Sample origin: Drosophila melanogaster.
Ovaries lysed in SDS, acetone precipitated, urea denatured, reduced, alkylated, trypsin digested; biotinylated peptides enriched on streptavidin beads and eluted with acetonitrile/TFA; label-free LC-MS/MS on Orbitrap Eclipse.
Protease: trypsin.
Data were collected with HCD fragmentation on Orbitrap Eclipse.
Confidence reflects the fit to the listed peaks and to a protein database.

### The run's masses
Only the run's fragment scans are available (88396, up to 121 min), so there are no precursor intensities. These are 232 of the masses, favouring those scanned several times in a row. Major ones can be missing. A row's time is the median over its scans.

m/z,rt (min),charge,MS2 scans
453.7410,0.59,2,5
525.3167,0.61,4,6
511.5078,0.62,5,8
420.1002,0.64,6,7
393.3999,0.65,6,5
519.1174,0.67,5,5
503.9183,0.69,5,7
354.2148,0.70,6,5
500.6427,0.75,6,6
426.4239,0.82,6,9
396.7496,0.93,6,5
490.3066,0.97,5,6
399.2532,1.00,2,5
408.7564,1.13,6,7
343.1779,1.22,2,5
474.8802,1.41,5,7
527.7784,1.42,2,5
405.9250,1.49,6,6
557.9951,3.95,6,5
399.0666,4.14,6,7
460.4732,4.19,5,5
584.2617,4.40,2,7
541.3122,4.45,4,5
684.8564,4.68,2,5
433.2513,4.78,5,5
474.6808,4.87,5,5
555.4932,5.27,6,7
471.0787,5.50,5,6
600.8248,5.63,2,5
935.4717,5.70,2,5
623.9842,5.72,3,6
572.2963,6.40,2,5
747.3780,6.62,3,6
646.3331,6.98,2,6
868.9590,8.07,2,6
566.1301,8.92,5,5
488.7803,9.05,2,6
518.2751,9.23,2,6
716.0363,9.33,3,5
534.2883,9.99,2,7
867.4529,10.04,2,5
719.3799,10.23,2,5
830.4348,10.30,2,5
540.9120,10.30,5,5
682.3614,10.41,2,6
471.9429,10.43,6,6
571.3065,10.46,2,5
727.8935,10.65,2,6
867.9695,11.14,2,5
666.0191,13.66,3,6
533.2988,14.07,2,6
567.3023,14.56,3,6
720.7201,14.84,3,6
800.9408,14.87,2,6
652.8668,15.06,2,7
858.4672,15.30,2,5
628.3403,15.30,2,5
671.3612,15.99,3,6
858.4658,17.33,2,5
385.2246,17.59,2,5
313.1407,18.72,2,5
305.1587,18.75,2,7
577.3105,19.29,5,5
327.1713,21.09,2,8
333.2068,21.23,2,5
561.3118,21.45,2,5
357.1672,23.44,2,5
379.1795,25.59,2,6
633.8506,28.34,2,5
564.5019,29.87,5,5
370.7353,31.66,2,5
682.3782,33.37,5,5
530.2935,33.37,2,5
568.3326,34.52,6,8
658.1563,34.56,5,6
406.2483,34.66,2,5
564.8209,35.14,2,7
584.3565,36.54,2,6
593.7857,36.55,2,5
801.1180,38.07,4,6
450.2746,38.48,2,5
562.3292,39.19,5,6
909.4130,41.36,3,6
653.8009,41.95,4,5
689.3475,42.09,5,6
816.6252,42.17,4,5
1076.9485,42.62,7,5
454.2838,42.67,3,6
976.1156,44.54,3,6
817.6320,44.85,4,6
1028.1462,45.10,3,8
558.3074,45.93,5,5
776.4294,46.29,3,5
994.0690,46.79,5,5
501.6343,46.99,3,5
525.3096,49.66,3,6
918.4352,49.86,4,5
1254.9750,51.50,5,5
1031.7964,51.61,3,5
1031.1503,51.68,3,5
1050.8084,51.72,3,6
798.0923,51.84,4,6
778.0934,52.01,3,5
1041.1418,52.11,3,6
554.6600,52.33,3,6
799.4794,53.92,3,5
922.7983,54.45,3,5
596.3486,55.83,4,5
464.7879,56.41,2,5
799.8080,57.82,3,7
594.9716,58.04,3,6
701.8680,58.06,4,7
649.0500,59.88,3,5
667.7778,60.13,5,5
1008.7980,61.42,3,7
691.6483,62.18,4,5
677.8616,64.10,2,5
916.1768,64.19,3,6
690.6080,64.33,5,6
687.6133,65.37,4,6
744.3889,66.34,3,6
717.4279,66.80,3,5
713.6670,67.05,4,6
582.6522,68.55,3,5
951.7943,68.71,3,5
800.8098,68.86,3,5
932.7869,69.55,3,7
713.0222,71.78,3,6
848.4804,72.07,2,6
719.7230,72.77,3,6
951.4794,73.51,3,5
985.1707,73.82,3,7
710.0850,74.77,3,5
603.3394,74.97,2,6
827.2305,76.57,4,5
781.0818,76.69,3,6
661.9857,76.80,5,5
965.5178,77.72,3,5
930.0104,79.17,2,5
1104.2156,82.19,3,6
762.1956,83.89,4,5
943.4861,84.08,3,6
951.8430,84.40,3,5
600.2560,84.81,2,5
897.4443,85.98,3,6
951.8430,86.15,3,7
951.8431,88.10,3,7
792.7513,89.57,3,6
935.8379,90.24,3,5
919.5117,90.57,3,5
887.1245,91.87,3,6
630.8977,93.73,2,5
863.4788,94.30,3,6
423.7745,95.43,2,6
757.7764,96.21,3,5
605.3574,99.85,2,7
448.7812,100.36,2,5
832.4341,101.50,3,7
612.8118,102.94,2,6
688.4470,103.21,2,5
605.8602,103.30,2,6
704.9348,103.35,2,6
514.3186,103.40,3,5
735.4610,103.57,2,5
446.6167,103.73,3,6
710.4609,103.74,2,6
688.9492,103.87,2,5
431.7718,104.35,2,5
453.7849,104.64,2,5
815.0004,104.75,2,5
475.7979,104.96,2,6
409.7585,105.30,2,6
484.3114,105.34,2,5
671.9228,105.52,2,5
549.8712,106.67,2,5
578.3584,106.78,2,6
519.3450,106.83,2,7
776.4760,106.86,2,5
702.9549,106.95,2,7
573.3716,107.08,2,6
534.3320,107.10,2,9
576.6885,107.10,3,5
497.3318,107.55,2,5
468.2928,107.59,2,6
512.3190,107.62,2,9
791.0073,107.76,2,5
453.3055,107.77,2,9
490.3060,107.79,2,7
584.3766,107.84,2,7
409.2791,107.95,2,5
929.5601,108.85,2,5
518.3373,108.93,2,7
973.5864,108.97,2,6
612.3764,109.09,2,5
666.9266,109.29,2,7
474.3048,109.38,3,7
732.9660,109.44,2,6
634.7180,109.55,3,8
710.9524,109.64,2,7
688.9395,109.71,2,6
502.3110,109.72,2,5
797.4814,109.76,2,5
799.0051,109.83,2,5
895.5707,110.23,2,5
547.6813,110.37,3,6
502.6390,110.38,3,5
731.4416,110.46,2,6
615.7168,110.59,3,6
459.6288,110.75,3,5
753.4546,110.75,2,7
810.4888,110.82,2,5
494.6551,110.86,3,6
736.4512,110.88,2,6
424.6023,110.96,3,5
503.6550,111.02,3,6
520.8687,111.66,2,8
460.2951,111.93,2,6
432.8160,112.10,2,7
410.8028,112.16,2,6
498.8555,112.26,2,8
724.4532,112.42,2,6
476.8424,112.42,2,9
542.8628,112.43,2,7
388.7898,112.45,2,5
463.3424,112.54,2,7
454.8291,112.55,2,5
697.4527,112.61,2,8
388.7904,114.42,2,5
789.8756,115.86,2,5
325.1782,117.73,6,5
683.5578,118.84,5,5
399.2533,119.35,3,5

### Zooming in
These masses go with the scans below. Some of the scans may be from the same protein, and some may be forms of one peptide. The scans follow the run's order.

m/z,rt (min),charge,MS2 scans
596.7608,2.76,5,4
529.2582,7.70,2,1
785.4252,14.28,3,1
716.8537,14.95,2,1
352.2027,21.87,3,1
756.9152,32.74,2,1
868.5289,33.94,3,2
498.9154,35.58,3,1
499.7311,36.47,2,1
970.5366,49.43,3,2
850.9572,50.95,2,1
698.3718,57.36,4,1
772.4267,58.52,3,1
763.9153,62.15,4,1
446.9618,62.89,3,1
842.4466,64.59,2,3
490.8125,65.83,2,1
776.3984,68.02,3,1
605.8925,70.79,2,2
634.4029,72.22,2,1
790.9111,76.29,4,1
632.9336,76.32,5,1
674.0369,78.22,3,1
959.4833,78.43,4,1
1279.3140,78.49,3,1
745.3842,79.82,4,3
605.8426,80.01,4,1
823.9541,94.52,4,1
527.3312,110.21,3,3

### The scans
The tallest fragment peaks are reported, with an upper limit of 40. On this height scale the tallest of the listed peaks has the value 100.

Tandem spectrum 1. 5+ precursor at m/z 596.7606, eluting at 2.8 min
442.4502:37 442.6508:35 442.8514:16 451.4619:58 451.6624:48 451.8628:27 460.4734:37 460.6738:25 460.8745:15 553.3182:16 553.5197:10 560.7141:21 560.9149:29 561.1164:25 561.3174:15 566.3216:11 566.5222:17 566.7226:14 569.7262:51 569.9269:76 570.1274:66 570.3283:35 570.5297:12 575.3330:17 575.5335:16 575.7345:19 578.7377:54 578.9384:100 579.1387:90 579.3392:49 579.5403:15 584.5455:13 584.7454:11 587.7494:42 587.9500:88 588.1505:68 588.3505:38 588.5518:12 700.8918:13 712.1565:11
Peaks accounted for: no assignments
Candidates: unassigned

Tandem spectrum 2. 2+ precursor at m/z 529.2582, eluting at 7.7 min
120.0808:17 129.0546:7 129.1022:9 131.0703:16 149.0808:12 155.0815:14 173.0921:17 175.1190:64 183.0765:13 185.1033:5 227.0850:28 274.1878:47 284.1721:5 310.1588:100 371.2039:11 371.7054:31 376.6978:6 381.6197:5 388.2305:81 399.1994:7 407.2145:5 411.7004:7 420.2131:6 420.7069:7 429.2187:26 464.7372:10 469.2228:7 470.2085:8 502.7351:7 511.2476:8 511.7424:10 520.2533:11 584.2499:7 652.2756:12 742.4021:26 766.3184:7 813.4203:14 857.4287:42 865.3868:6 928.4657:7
Peaks accounted for: 175.1190 [y(1)], 274.1878 [y(2)], 388.2305 [y(3)], 742.4021 [y(4)], 371.7054 [y(4)^2+], 857.4287 [y(5)], 429.2187 [y(5)^2+], 928.4657 [y(6)], 464.7372 [y(6)^2+], 371.2039 [y(3)-NH3], 420.2131 [y(5)-H2O^2+], 420.7069 [y(5)-NH3^2+], 183.0765 [b(2)-H2O], 652.2756 [b(4)-H2O], 766.3184 [b(5)-H2O], 865.3868 [b(6)-H2O], 173.0921 [a(2)], 520.2533 [precursor-H2O^2+], 469.2228 [K[Biotin]N internal], 470.2085 [DK[Biotin] internal], 584.2499 [DK[Biotin]N internal]
Candidates:
1. EADK[Biotin]NVR: 90%

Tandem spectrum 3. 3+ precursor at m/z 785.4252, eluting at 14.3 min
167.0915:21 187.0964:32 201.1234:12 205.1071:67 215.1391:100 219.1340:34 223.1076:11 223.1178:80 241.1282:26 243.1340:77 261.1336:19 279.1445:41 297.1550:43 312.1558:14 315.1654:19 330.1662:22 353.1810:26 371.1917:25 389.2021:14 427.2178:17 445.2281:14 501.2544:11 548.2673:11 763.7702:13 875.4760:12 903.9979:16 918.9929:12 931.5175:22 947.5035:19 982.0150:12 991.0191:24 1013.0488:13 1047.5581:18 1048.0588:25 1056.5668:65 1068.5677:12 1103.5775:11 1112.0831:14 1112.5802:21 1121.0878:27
Peaks accounted for: 219.1340 [y(2)], 548.2673 [y(6)], 931.5175 [y(19)^2+], 1013.0488 [y(20)^2+], 1056.5668 [y(21)^2+], 1121.0878 [y(22)^2+], 243.1340 [b(2)], 330.1662 [b(3)], 903.9979 [b(17)^2+], 1068.5677 [b(21)^2+], 1112.0831 [b(22)^2+], 201.1234 [y(2)-H2O], 1047.5581 [y(21)-H2O^2+], 1048.0588 [y(21)-NH3^2+], 1112.5802 [y(22)-NH3^2+], 312.1558 [b(3)-H2O], 1103.5775 [b(22)-NH3^2+], 215.1391 [a(2)]
Candidates:
1. IESYGSQSGKTSKKIIVANSGSL: 90%

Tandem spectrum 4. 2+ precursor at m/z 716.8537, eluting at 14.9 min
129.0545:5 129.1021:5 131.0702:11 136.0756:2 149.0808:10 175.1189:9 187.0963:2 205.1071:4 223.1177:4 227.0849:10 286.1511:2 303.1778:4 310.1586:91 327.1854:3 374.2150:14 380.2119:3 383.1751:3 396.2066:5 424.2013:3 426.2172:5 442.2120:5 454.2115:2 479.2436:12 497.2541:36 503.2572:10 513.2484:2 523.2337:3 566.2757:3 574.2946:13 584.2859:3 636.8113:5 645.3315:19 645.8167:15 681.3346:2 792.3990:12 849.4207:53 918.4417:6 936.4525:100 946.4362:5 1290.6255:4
Peaks accounted for: 175.1189 [y(1)], 303.1778 [y(2)], 374.2150 [y(3)], 503.2572 [y(4)], 574.2946 [y(5)], 645.3315 [y(6)], 792.3990 [y(7)], 849.4207 [y(8)], 936.4525 [y(9)], 1290.6255 [y(10)], 645.8167 [y(10)^2+], 681.3346 [y(11)^2+], 497.2541 [b(3)], 584.2859 [b(4)], 286.1511 [y(2)-NH3], 918.4417 [y(9)-H2O], 636.8113 [y(10)-H2O^2+], 479.2436 [b(3)-H2O], 566.2757 [b(4)-H2O], 424.2013 [K[Biotin]S-H2O internal], 426.2172 [AK[Biotin] internal], 442.2120 [K[Biotin]S internal], 513.2484 [AK[Biotin]S internal]
Candidates:
1. AAK[Biotin]SGFAAEAQR: 90%

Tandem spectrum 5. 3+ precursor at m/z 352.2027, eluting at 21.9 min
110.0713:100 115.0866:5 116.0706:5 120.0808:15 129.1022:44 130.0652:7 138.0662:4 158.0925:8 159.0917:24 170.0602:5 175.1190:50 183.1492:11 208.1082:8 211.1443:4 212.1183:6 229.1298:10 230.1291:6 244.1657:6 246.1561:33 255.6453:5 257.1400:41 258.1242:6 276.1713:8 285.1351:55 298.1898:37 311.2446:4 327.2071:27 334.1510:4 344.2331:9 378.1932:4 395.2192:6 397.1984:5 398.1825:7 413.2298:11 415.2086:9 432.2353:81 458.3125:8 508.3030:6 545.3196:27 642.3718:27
Peaks accounted for: 175.1190 [y(1)], 246.1561 [y(2)], 432.2353 [y(3)], 545.3196 [y(4)], 642.3718 [y(5)], 285.1351 [b(2)], 413.2298 [b(3)], 255.6453 [b(4)^2+], 158.0925 [y(1)-NH3], 229.1298 [y(2)-NH3], 415.2086 [y(3)-NH3], 208.1082 [y(3)-NH3^2+], 395.2192 [b(3)-H2O], 257.1400 [a(2)], 183.1492 [PL-CO internal], 211.1443 [PL internal], 230.1291 [WA-CO internal], 258.1242 [WA internal], 276.1713 [FK internal], 110.0713 [imm(H)], 120.0808 [imm(F)], 159.0917 [imm(W)]
Candidates:
1. HFKPLWAR: 99%

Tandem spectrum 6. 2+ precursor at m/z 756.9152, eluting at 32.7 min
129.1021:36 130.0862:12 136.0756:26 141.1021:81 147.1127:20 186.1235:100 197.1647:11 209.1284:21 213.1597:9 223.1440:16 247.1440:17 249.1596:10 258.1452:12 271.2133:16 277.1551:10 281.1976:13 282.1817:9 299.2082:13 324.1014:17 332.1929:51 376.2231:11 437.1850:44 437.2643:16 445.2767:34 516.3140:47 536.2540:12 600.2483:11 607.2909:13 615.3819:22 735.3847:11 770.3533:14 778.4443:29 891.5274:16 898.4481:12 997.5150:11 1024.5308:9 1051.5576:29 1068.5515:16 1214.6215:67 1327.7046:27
Peaks accounted for: 147.1127 [y(1)], 1024.5308 [y(10)], 213.1597 [b(2)], 376.2231 [b(3)], 129.1021 [y(1)-H2O], 130.0862 [y(1)-NH3], 136.0756 [imm(Y)]
Candidates:
1. LVYIYTSGTTGLPK: 90%

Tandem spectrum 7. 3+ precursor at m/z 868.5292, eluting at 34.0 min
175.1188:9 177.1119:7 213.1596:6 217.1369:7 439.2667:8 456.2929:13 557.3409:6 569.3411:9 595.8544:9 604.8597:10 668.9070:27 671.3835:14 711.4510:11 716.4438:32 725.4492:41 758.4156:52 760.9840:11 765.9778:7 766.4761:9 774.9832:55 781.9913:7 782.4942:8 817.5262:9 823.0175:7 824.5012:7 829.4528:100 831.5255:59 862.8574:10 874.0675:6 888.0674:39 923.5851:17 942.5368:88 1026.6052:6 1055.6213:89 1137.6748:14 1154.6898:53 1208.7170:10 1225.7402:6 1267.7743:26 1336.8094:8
Peaks accounted for: no assignments
Candidates: unidentified

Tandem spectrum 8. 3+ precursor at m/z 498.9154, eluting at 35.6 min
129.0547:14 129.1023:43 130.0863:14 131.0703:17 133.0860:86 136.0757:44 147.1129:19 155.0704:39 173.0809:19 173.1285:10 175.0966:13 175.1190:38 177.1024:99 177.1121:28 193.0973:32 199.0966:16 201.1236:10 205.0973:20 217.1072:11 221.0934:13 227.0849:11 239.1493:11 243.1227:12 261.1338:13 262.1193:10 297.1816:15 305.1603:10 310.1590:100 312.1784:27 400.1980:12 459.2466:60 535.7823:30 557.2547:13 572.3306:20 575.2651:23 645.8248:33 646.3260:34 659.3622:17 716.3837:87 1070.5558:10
Peaks accounted for: 175.1190 [y(1)], 312.1784 [y(2)], 459.2466 [y(3)], 572.3306 [y(4)], 659.3622 [y(5)], 716.3837 [y(6)], 1070.5558 [y(7)], 535.7823 [y(7)^2+], 645.8248 [y(9)^2+], 205.0973 [b(2)], 262.1193 [b(3)], 177.1024 [a(2)], 173.1285 [SI-CO internal], 193.0973 [GY-CO internal], 201.1236 [SI internal], 221.0934 [GY internal], 575.2651 [GYK[Biotin] internal], 136.0757 [imm(Y)], 646.3260 [y(9)^2+ isotope]
Candidates:
1. GFGYK[Biotin]GSIFHR: 90%

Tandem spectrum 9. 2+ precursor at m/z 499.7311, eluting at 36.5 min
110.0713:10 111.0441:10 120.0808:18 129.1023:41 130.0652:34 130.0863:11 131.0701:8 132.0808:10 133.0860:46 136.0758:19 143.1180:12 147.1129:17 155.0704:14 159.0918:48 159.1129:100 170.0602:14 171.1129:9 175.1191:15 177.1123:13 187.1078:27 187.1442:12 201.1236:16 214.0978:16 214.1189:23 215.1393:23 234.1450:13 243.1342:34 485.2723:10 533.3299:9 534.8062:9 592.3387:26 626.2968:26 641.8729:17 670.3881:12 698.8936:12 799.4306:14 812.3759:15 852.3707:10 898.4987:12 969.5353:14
Peaks accounted for: 147.1129 [y(1)], 626.2968 [y(5)], 812.3759 [y(6)], 129.1023 [y(1)-H2O], 130.0863 [y(1)-NH3], 201.1236 [y(2)-NH3], 120.0808 [imm(F)], 159.0918 [imm(W)]
Candidates:
1. WWTC[Carbamidomethyl]FAK: 95%

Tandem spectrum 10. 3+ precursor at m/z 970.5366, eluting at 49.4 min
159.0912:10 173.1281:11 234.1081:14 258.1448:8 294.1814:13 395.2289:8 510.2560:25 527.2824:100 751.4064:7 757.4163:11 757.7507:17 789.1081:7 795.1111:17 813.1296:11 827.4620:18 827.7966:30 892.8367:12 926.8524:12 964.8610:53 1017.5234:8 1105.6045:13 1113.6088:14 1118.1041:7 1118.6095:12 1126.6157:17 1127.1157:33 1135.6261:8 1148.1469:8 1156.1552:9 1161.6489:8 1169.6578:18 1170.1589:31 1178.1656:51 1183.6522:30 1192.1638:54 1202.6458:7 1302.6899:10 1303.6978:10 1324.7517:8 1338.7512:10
Peaks accounted for: no assignments
Candidates: not identified

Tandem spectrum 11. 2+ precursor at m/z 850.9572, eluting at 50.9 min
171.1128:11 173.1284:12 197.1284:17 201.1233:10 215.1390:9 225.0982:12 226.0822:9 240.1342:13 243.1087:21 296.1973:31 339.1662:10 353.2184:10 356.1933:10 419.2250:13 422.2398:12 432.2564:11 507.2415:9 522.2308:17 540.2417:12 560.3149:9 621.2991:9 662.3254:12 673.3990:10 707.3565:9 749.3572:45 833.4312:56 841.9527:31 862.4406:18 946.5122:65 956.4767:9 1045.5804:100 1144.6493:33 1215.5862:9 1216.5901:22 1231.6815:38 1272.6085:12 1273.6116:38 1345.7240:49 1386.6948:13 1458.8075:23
Peaks accounted for: 432.2564 [y(4)], 560.3149 [y(5)], 673.3990 [y(6)], 833.4312 [y(7)], 946.5122 [y(8)], 1045.5804 [y(9)], 1144.6493 [y(10)], 1231.6815 [y(11)], 1345.7240 [y(12)], 1458.8075 [y(13)], 243.1087 [b(2)], 356.1933 [b(3)], 225.0982 [b(2)-H2O], 226.0822 [b(2)-NH3], 339.1662 [b(3)-NH3], 540.2417 [b(5)-NH3], 841.9527 [precursor-H2O^2+], 171.1128 [LG internal], 173.1284 [SL-CO internal], 201.1233 [SL internal]
Candidates:
1. QNLNSVVIC[Carbamidomethyl]LQSLGR: 99%

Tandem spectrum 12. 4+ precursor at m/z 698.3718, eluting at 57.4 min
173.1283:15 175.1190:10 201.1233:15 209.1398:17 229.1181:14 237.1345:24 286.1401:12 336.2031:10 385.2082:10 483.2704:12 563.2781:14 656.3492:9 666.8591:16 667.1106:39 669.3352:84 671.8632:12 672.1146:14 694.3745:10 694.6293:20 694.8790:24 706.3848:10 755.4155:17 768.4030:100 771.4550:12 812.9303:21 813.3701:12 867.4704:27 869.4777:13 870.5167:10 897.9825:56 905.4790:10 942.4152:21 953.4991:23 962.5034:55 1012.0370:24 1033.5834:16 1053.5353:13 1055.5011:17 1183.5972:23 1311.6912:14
Peaks accounted for: 563.2781 [y(6)], 813.3701 [y(8)], 942.4152 [y(9)], 1055.5011 [y(10)], 1183.5972 [y(11)], 1311.6912 [y(12)], 656.3492 [y(12)^2+], 755.4155 [y(14)^2+], 812.9303 [y(15)^2+], 869.4777 [y(16)^2+], 897.9825 [y(17)^2+], 962.5034 [y(18)^2+], 1012.0370 [y(19)^2+], 237.1345 [b(2)], 336.2031 [b(3)], 483.2704 [b(4)], 669.3352 [b(6)], 768.4030 [b(7)], 867.4704 [b(8)], 1053.5353 [b(10)], 953.4991 [y(18)-H2O^2+], 209.1398 [a(2)], 201.1233 [EV-CO internal], 229.1181 [EV internal], 286.1401 [GEV internal], 385.2082 [GEVV internal]
Candidates:
1. HVVFGEVVEGLDVVKKIESYGSQSGK: 99%

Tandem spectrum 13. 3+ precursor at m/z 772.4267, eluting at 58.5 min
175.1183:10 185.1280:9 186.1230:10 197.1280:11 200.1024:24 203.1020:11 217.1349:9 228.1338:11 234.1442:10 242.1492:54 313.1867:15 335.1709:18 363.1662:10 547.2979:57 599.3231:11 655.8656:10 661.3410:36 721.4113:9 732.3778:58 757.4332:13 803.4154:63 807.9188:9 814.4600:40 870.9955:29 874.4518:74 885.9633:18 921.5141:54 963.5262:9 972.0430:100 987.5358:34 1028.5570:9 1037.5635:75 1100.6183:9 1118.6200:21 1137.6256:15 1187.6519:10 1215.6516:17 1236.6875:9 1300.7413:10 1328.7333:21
Peaks accounted for: 175.1183 [y(1)], 547.2979 [y(5)], 661.3410 [y(6)], 732.3778 [y(7)], 803.4154 [y(8)], 874.4518 [y(9)], 987.5358 [y(10)], 1100.6183 [y(11)], 1187.6519 [y(12)], 757.4332 [y(15)^2+], 814.4600 [y(16)^2+], 870.9955 [y(17)^2+], 921.5141 [y(18)^2+], 972.0430 [y(19)^2+], 1037.5635 [y(20)^2+], 242.1492 [b(3)], 1215.6516 [b(12)], 1328.7333 [b(13)], 721.4113 [b(14)^2+], 963.5262 [y(19)-NH3^2+], 1028.5570 [y(20)-H2O^2+], 599.3231 [b(12)-H2O^2+], 655.8656 [b(13)-H2O^2+], 1300.7413 [a(13)], 185.1280 [LA internal], 203.1020 [TT internal], 228.1338 [LN internal]
Candidates:
1. AGIMTTLNARVSILAAANPAFGR: 99%

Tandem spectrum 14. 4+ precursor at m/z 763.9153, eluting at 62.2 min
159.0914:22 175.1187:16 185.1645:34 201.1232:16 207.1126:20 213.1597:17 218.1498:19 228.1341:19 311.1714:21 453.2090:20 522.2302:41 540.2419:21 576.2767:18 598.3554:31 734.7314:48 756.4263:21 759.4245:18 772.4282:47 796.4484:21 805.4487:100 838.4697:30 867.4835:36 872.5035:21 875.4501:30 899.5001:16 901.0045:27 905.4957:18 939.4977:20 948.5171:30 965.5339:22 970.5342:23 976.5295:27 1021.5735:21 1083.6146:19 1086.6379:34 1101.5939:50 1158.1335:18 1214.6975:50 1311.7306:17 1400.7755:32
Peaks accounted for: 598.3554 [y(6)], 1101.5939 [y(10)], 772.4282 [y(14)^2+], 901.0045 [y(17)^2+], 1021.5735 [y(19)^2+], 734.7314 [y(20)^3+], 1158.1335 [y(21)^2+], 805.4487 [y(22)^3+], 838.4697 [y(23)^3+], 867.4835 [y(24)^3+], 905.4957 [y(25)^3+], 453.2090 [b(4)], 540.2419 [b(5)], 976.5295 [b(18)^2+], 970.5342 [y(9)-NH3], 522.2302 [b(5)-H2O], 311.1714 [a(3)], 185.1645 [VI-CO internal], 201.1232 [SL internal], 213.1597 [VI internal], 228.1341 [NL internal]
Candidates:
1. [Gln->pyro-Glu]-QNLNSVVIC[Carbamidomethyl]LQSLGRKASNFNKPSIGPK: 90%

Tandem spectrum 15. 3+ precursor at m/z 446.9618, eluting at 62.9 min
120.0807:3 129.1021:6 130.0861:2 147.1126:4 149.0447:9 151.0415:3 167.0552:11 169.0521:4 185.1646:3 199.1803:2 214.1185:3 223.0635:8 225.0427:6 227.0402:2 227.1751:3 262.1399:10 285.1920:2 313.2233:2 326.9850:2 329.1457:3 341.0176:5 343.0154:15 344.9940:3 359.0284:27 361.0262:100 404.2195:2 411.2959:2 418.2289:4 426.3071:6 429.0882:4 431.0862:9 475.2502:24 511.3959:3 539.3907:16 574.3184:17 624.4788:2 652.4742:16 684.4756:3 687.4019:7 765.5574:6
Peaks accounted for: 147.1126 [y(1)], 262.1399 [y(2)], 418.2289 [y(4)], 475.2502 [y(5)], 574.3184 [y(6)], 687.4019 [y(7)], 313.2233 [b(3)], 426.3071 [b(4)], 539.3907 [b(5)], 652.4742 [b(6)], 765.5574 [b(7)], 129.1021 [y(1)-H2O], 130.0861 [y(1)-NH3], 511.3959 [a(5)], 624.4788 [a(6)], 214.1185 [VGG internal], 329.1457 [GGVD internal], 411.2959 [ALLL internal]
Candidates:
1. KALLLLLVGGVDK: 99%

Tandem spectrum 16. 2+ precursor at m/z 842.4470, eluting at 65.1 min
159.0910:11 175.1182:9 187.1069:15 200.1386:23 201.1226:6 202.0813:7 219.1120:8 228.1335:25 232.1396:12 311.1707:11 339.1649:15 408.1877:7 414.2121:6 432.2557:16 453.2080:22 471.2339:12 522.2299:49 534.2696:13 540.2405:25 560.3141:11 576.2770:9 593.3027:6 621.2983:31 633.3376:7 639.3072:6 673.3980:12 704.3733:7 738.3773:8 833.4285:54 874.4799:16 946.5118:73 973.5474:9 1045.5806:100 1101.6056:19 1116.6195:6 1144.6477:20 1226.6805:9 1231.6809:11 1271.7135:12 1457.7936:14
Compared with scan 11, the neutral mass is about 17.02 Da lighter. Shared peaks include scan 11's y(4), y(5), y(6), y(7), y(8), y(9), y(10) and y(11). Moved by the same mass: that scan's b(3) to 339.1649.
Peaks accounted for: 175.1182 [y(1)], 232.1396 [y(2)], 432.2557 [y(4)], 560.3141 [y(5)], 673.3980 [y(6)], 833.4285 [y(7)], 946.5118 [y(8)], 1045.5806 [y(9)], 1144.6477 [y(10)], 1231.6809 [y(11)], 339.1649 [b(3)], 453.2080 [b(4)], 540.2405 [b(5)], 639.3072 [b(6)], 738.3773 [b(7)], 522.2299 [b(5)-H2O], 621.2983 [b(6)-H2O], 311.1707 [a(3)], 187.1069 [SV internal], 200.1386 [NL-CO internal], 201.1226 [SL internal], 202.0813 [NS internal], 228.1335 [NL internal]
Candidates:
1. [Gln->pyro-Glu]-QNLNSVVIC[Carbamidomethyl]LQSLGR: 99%

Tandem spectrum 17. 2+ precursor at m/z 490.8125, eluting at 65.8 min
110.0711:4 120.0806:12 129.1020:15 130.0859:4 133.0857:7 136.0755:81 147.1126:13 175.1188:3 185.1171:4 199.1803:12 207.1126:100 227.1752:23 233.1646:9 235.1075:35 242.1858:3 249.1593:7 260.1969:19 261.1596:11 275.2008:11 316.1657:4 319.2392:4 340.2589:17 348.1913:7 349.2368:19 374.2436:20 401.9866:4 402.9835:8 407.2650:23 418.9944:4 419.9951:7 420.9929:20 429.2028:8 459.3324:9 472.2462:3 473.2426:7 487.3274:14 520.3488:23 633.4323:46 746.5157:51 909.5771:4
Peaks accounted for: 147.1126 [y(1)], 260.1969 [y(2)], 407.2650 [y(3)], 520.3488 [y(4)], 633.4323 [y(5)], 746.5157 [y(6)], 909.5771 [y(7)], 235.1075 [b(2)], 348.1913 [b(3)], 129.1020 [y(1)-H2O], 130.0859 [y(1)-NH3], 242.1858 [y(2)-H2O], 207.1126 [a(2)], 199.1803 [IL-CO internal], 227.1752 [IL internal], 233.1646 [LF-CO internal], 261.1596 [LF internal], 340.2589 [ILL internal], 374.2436 [LLF internal], 487.3274 [ILLF internal], 120.0806 [imm(F)], 136.0755 [imm(Y)]
Candidates:
1. AYILLFLK: 99%

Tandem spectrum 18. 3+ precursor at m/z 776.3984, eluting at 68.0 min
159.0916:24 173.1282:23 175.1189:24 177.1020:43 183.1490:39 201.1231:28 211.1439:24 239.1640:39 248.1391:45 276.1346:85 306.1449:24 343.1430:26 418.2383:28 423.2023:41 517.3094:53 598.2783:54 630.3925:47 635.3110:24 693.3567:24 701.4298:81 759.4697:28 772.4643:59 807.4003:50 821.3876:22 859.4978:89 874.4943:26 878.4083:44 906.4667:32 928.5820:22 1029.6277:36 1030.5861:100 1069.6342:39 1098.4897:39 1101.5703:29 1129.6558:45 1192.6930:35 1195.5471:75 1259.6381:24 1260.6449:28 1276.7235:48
Peaks accounted for: 175.1189 [y(1)], 635.3110 [y(6)], 821.3876 [y(7)], 878.4083 [y(8)], 1098.4897 [y(10)], 1195.5471 [y(11)], 598.2783 [y(11)^2+], 159.0916 [imm(W)]
Candidates:
1. YIFNVVVPSLPGYGWSQGTSR: 90%

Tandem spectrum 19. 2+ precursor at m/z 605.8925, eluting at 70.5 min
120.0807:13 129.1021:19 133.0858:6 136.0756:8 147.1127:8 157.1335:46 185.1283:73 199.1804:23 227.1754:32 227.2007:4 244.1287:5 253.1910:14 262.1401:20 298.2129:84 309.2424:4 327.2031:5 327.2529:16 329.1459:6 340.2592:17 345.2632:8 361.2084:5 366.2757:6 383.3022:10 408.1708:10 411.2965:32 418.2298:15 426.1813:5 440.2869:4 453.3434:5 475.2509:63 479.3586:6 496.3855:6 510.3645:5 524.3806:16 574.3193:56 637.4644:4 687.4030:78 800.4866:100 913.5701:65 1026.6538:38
Compared with scan 15, this peptide measures about 128.09 Da lighter. Shared peaks include that scan's y(1), y(2), y(4), y(5), y(6) and y(7). Shifted by that mass: that scan's b(3) to 185.1283 (b(2) here), b(4) to 298.2129 (b(3) here), b(5) to 411.2965 (b(4) here), b(6) to 524.3806 (b(5) here), b(7) to 637.4644 (b(6) here).
Peaks accounted for: 147.1127 [y(1)], 262.1401 [y(2)], 361.2084 [y(3)], 418.2298 [y(4)], 475.2509 [y(5)], 574.3193 [y(6)], 687.4030 [y(7)], 800.4866 [y(8)], 913.5701 [y(9)], 1026.6538 [y(10)], 185.1283 [b(2)], 298.2129 [b(3)], 411.2965 [b(4)], 524.3806 [b(5)], 637.4644 [b(6)], 129.1021 [y(1)-H2O], 244.1287 [y(2)-H2O], 157.1335 [a(2)], 383.3022 [a(4)], 496.3855 [a(5)], 199.1804 [LL-CO internal], 227.1754 [LL internal], 327.2031 [LVGG internal], 329.1459 [GGVD internal], 340.2592 [LLL internal], 453.3434 [LLLL internal]
Candidates:
1. ALLLLLVGGVDK: 99%

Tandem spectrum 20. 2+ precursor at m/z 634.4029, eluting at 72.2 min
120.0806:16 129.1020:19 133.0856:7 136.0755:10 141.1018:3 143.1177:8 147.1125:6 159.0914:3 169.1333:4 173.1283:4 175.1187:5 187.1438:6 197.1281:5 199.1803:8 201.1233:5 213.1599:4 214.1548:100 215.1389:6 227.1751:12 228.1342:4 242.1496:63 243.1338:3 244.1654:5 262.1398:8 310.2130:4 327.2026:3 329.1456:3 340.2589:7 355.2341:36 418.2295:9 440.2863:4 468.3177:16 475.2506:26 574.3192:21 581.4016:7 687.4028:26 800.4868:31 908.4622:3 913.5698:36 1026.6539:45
Against scan 19, the neutral mass is about 57.02 Da heavier. Recurring here: scan 19's y(2), y(4), y(5), y(6), y(7), y(8), y(9) and y(10). Moved by the same mass: scan 19's b(2) to 242.1496, b(3) to 355.2341, b(4) to 468.3177, b(5) to 581.4016.
Peaks accounted for: 147.1125 [y(1)], 262.1398 [y(2)], 418.2295 [y(4)], 475.2506 [y(5)], 574.3192 [y(6)], 687.4028 [y(7)], 800.4868 [y(8)], 913.5698 [y(9)], 1026.6539 [y(10)], 242.1496 [b(2)], 355.2341 [b(3)], 468.3177 [b(4)], 581.4016 [b(5)], 129.1020 [y(1)-H2O], 214.1548 [a(2)], 199.1803 [LL-CO internal], 213.1599 [LV internal], 227.1751 [LL internal], 327.2026 [LVGG internal], 329.1456 [GGVD internal], 340.2589 [LLL internal]
Candidates:
1. [Carbamidomethyl]-ALLLLLVGGVDK: 70%
2. other: 30%

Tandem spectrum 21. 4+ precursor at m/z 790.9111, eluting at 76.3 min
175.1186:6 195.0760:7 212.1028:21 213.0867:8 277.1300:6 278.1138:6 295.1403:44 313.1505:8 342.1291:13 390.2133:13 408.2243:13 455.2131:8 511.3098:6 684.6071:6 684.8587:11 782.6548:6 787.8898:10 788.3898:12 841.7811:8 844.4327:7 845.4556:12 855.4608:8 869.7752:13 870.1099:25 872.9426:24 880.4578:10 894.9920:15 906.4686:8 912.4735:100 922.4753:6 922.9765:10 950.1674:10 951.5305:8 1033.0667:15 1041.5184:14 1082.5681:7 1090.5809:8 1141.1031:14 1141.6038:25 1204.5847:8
Peaks accounted for: 845.4556 [y(14)^2+], 894.9920 [y(15)^2+], 951.5305 [y(16)^2+], 1033.0667 [y(17)^2+], 1090.5809 [y(18)^2+], 1141.1031 [y(19)^2+], 841.7811 [y(21)^3+], 912.4735 [y(23)^3+], 950.1674 [y(24)^3+], 212.1028 [b(2)], 313.1505 [b(3)], 195.0760 [b(2)-NH3], 295.1403 [b(3)-H2O], 408.2243 [b(4)-H2O], 213.0867 [PD internal], 342.1291 [PDE internal], 455.2131 [IPDE internal], 1141.6038 [y(19)^2+ isotope]
Candidates:
1. NPTIPDELTDYIVGAYVELRREARNQK: 90%

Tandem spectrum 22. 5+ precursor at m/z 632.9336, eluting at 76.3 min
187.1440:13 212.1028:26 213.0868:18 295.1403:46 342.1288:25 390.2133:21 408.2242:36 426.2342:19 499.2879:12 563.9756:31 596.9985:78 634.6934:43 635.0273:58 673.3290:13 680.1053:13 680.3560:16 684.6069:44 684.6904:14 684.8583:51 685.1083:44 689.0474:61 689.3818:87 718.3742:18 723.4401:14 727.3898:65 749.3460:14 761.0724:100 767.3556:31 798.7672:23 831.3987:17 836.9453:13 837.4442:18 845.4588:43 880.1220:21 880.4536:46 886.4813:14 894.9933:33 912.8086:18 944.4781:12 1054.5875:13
Same neutral mass as scan 21, at another charge and at about the same time. The peaks in common include scan 21's b(2), y(14)^2+ and y(15)^2+.
Peaks accounted for: 845.4588 [y(14)^2+], 563.9756 [y(14)^3+], 894.9933 [y(15)^2+], 596.9985 [y(15)^3+], 634.6934 [y(16)^3+], 689.0474 [y(17)^3+], 727.3898 [y(18)^3+], 761.0724 [y(19)^3+], 798.7672 [y(20)^3+], 880.1220 [y(22)^3+], 212.1028 [b(2)], 426.2342 [b(4)], 767.3556 [b(7)], 836.9453 [y(14)-NH3^2+], 886.4813 [y(15)-NH3^2+], 295.1403 [b(3)-H2O], 408.2242 [b(4)-H2O], 749.3460 [b(7)-H2O], 213.0868 [PD internal], 342.1288 [PDE internal], 635.0273 [y(16)^3+ isotope], 689.3818 [y(17)^3+ isotope], 837.4442 [y(14)-NH3^2+ isotope], 880.4536 [y(22)^3+ isotope]
Candidates:
1. NPTIPDELTDYIVGAYVELRREARNQK: 90%

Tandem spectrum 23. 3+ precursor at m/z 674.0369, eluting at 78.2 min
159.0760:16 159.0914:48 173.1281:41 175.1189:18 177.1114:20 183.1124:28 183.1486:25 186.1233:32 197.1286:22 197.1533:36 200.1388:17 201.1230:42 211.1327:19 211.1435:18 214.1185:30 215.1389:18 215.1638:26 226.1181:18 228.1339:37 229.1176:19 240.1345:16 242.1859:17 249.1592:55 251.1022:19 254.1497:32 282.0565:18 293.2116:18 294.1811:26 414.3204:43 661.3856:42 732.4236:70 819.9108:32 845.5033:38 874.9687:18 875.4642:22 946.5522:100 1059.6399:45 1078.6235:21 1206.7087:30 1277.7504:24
Peaks accounted for: 661.3856 [y(6)], 732.4236 [y(7)], 845.5033 [y(8)], 946.5522 [y(9)], 1059.6399 [y(10)], 1206.7087 [y(11)], 1277.7504 [y(12)], 874.9687 [y(16)^2+], 159.0760 [b(2)], 200.1388 [y(2)-H2O], 201.1230 [y(2)-NH3], 254.1497 [b(3)-H2O], 875.4642 [y(16)^2+ isotope]
Candidates:
1. ASINVEEAFLTLASDIKAK: 99%

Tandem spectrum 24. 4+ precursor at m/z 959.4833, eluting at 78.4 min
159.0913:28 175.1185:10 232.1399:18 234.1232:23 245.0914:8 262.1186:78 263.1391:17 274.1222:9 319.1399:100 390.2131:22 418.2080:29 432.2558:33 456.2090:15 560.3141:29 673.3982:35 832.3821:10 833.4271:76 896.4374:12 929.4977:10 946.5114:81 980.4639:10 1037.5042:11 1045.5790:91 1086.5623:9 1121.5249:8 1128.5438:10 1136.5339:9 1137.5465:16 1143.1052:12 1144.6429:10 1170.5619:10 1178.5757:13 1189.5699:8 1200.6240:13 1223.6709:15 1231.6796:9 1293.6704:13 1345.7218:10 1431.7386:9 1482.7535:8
Against scan 11, the neutral mass is about 2134.00 Da heavier. The peaks in common include that scan's y(5), y(6), y(7), y(8), y(9), y(10), y(11) and y(12).
Peaks accounted for: 175.1185 [y(1)], 232.1399 [y(2)], 432.2558 [y(4)], 560.3141 [y(5)], 673.3982 [y(6)], 833.4271 [y(7)], 946.5114 [y(8)], 1045.5790 [y(9)], 1144.6429 [y(10)], 1231.6796 [y(11)], 1345.7218 [y(12)], 1086.5623 [y(18)^2+], 1143.1052 [y(19)^2+], 1200.6240 [y(20)^2+], 1293.6704 [y(22)^2+], 262.1186 [b(2)], 319.1399 [b(3)], 418.2080 [b(4)], 1121.5249 [b(10)], 245.0914 [b(2)-NH3], 234.1232 [a(2)], 390.2131 [a(4)], 274.1222 [IC[Carbamidomethyl] internal], 456.2090 [PTQE internal], 159.0913 [imm(W)]
Candidates:
1. NFGVPTQETFQSVDLWERQNLNSVVIC[Carbamidomethyl]LQSLGR: 99%

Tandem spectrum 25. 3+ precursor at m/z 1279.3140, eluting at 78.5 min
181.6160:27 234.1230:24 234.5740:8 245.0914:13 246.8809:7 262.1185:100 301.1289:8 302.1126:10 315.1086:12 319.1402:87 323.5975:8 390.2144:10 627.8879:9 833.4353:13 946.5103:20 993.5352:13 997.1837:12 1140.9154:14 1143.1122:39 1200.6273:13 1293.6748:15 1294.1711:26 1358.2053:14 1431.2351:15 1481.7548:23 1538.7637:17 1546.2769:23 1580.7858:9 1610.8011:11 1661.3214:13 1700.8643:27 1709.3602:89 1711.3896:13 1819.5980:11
Peaks accounted for: 833.4353 [y(7)], 946.5103 [y(8)], 993.5352 [y(17)^2+], 1143.1122 [y(19)^2+], 1200.6273 [y(20)^2+], 1293.6748 [y(22)^2+], 1431.2351 [y(24)^2+], 1481.7548 [y(25)^2+], 1546.2769 [y(26)^2+], 1709.3602 [y(29)^2+], 262.1185 [b(2)], 319.1402 [b(3)], 1700.8643 [y(29)-NH3^2+], 245.0914 [b(2)-NH3], 301.1289 [b(3)-H2O], 302.1126 [b(3)-NH3], 234.1230 [a(2)], 1294.1711 [y(22)^2+ isotope]
Candidates:
1. NFGVPTQETFQSVDLWERQNLNSVVIC[Carbamidomethyl]LQSLGR via the M+1 peak: 90%

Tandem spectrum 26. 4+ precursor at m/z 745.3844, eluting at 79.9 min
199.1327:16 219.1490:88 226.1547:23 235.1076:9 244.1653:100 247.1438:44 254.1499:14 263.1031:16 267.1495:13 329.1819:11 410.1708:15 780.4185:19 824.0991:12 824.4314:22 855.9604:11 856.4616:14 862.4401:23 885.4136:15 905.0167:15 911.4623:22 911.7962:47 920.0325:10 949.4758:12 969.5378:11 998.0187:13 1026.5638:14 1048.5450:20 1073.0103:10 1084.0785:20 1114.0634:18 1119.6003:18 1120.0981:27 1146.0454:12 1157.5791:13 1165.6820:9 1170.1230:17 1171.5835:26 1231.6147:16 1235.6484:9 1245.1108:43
Peaks accounted for: 244.1653 [y(2)], 905.0167 [y(16)^2+], 969.5378 [y(17)^2+], 1026.5638 [y(18)^2+], 1084.0785 [y(19)^2+], 1119.6003 [y(20)^2+], 1170.1230 [y(21)^2+], 780.4185 [y(21)^3+], 1235.6484 [y(22)^2+], 824.0991 [y(22)^3+], 862.4401 [y(23)^3+], 911.4623 [y(24)^3+], 247.1438 [b(2)], 226.1547 [y(2)-H2O], 219.1490 [a(2)], 235.1076 [FD-CO internal], 263.1031 [FD internal], 410.1708 [FFD internal], 824.4314 [y(22)^3+ isotope], 911.7962 [y(24)^3+ isotope], 1120.0981 [y(20)^2+ isotope]
Candidates:
1. VFFDMTADNEPLGRIVMELRSDVVPK: 90%

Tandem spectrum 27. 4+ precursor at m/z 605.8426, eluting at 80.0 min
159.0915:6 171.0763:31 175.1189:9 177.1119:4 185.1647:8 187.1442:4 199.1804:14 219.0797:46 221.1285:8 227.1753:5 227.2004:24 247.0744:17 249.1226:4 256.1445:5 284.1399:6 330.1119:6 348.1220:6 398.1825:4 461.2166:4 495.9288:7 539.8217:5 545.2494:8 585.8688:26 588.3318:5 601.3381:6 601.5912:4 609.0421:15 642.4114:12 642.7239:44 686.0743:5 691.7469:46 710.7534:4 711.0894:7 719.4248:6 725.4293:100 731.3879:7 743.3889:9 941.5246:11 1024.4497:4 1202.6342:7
Peaks accounted for: 175.1189 [y(1)], 585.8688 [y(11)^2+], 642.4114 [y(12)^2+], 609.0421 [y(17)^3+], 642.7239 [y(18)^3+], 691.7469 [y(19)^3+], 725.4293 [y(20)^3+], 247.0744 [b(2)], 348.1220 [b(3)], 1024.4497 [b(9)], 330.1119 [b(3)-H2O], 219.0797 [a(2)], 601.3381 [precursor-H2O^4+], 199.1804 [LL-CO internal], 221.1285 [TF-CO internal], 227.1753 [LL internal], 249.1226 [TF internal], 601.5912 [precursor-H2O^4+ isotope]
Candidates:
1. DMTFTSARNLLGILRLSTALAR: 90%

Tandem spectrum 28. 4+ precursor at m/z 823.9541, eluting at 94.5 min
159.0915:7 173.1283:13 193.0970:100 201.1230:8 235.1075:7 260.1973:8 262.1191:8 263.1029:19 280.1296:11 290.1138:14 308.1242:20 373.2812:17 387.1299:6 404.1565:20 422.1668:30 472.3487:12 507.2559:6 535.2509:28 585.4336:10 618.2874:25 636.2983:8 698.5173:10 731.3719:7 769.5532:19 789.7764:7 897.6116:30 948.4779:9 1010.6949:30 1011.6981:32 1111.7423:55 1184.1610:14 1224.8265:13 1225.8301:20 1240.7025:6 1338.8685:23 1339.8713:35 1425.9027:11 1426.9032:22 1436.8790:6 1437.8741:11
Peaks accounted for: 1184.1610 [y(20)^2+], 789.7764 [y(20)^3+], 1240.7025 [y(21)^2+], 201.1230 [b(2)], 173.1283 [a(2)], 159.0915 [imm(W)]
Candidates:
1. TVEQNIQLPAALLSRFDLLWLIQDKPDR: 60%
2. other: 40%

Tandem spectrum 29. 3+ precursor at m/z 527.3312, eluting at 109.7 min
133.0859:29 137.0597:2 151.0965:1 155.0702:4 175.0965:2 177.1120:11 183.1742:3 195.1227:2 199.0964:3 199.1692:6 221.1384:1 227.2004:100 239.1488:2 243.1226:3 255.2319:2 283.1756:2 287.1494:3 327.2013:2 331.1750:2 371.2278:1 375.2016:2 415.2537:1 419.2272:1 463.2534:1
Peaks accounted for: no assignments
Candidates: no peptide assigned

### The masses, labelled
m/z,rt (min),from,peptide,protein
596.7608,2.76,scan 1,unlabelled,-
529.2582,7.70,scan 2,EADK[Biotin]NVR,Chd64
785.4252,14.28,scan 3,IESYGSQSGKTSKKIIVANSGSL,Cyp1
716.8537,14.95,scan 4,AAK[Biotin]SGFAAEAQR,Chd64
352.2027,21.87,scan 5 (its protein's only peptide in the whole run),HFKPLWAR,Ufc1 (rests on one peptide)
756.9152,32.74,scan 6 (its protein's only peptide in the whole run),LVYIYTSGTTGLPK,Fatp1 (rests on one peptide)
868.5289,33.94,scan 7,unlabelled,-
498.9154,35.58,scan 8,GFGYK[Biotin]GSIFHR,Cyp1
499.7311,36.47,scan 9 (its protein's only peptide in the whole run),WWTC[Carbamidomethyl]FAK,Arpc3A (rests on one peptide)
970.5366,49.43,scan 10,unlabelled,-
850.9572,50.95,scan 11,QNLNSVVIC[Carbamidomethyl]LQSLGR,Chd64
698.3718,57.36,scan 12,HVVFGEVVEGLDVVKKIESYGSQSGK,Cyp1
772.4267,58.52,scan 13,AGIMTTLNARVSILAAANPAFGR,Mcm7
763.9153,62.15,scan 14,[Gln->pyro-Glu]-QNLNSVVIC[Carbamidomethyl]LQSLGRKASNFNKPSIGPK,Chd64
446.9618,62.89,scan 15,KALLLLLVGGVDK,Mcm7
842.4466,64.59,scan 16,[Gln->pyro-Glu]-QNLNSVVIC[Carbamidomethyl]LQSLGR,Chd64
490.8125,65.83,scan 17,AYILLFLK,rg
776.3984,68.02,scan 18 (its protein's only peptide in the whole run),YIFNVVVPSLPGYGWSQGTSR,Jheh1 (rests on one peptide)
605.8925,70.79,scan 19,ALLLLLVGGVDK,Mcm7
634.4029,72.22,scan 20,[Carbamidomethyl]-ALLLLLVGGVDK (uncertain),"Mcm7, if the peptide is right"
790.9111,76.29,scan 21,NPTIPDELTDYIVGAYVELRREARNQK,Mcm7
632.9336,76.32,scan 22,NPTIPDELTDYIVGAYVELRREARNQK,Mcm7
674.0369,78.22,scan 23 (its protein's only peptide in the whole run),ASINVEEAFLTLASDIKAK,Rab8 (rests on one peptide)
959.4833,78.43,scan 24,NFGVPTQETFQSVDLWERQNLNSVVIC[Carbamidomethyl]LQSLGR,Chd64
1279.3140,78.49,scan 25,NFGVPTQETFQSVDLWERQNLNSVVIC[Carbamidomethyl]LQSLGR via the M+1 peak,Chd64
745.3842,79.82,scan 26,VFFDMTADNEPLGRIVMELRSDVVPK,Cyp1
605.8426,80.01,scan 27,DMTFTSARNLLGILRLSTALAR,Mcm7
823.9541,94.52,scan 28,TVEQNIQLPAALLSRFDLLWLIQDKPDR (uncertain),"Mcm7, if the peptide is right"
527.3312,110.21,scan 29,unlabelled,-

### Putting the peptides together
- Scans 2, 4, 11, 14, 16, 24 and 25: 5 peptides of Transgelin (Chd64, Q9VZI1). These scans cover residues 6-17 and 99-151 of its 188 residues.
- Scans 3, 8, 12 and 26: 4 peptides of Peptidyl-prolyl cis-trans isomerase (Cyp1, P25007). These scans cover residues 69-94, 108-118 and 189-227 of its 227 residues.
- Scans 13, 15, 19, 21, 22 and 27: 5 peptides of DNA replication licensing factor Mcm7 (Mcm7, Q9XYU0). These scans cover residues 352-364, 472-494 and 570-618 of its 720 residues. Scans 20 and 28 may belong here too.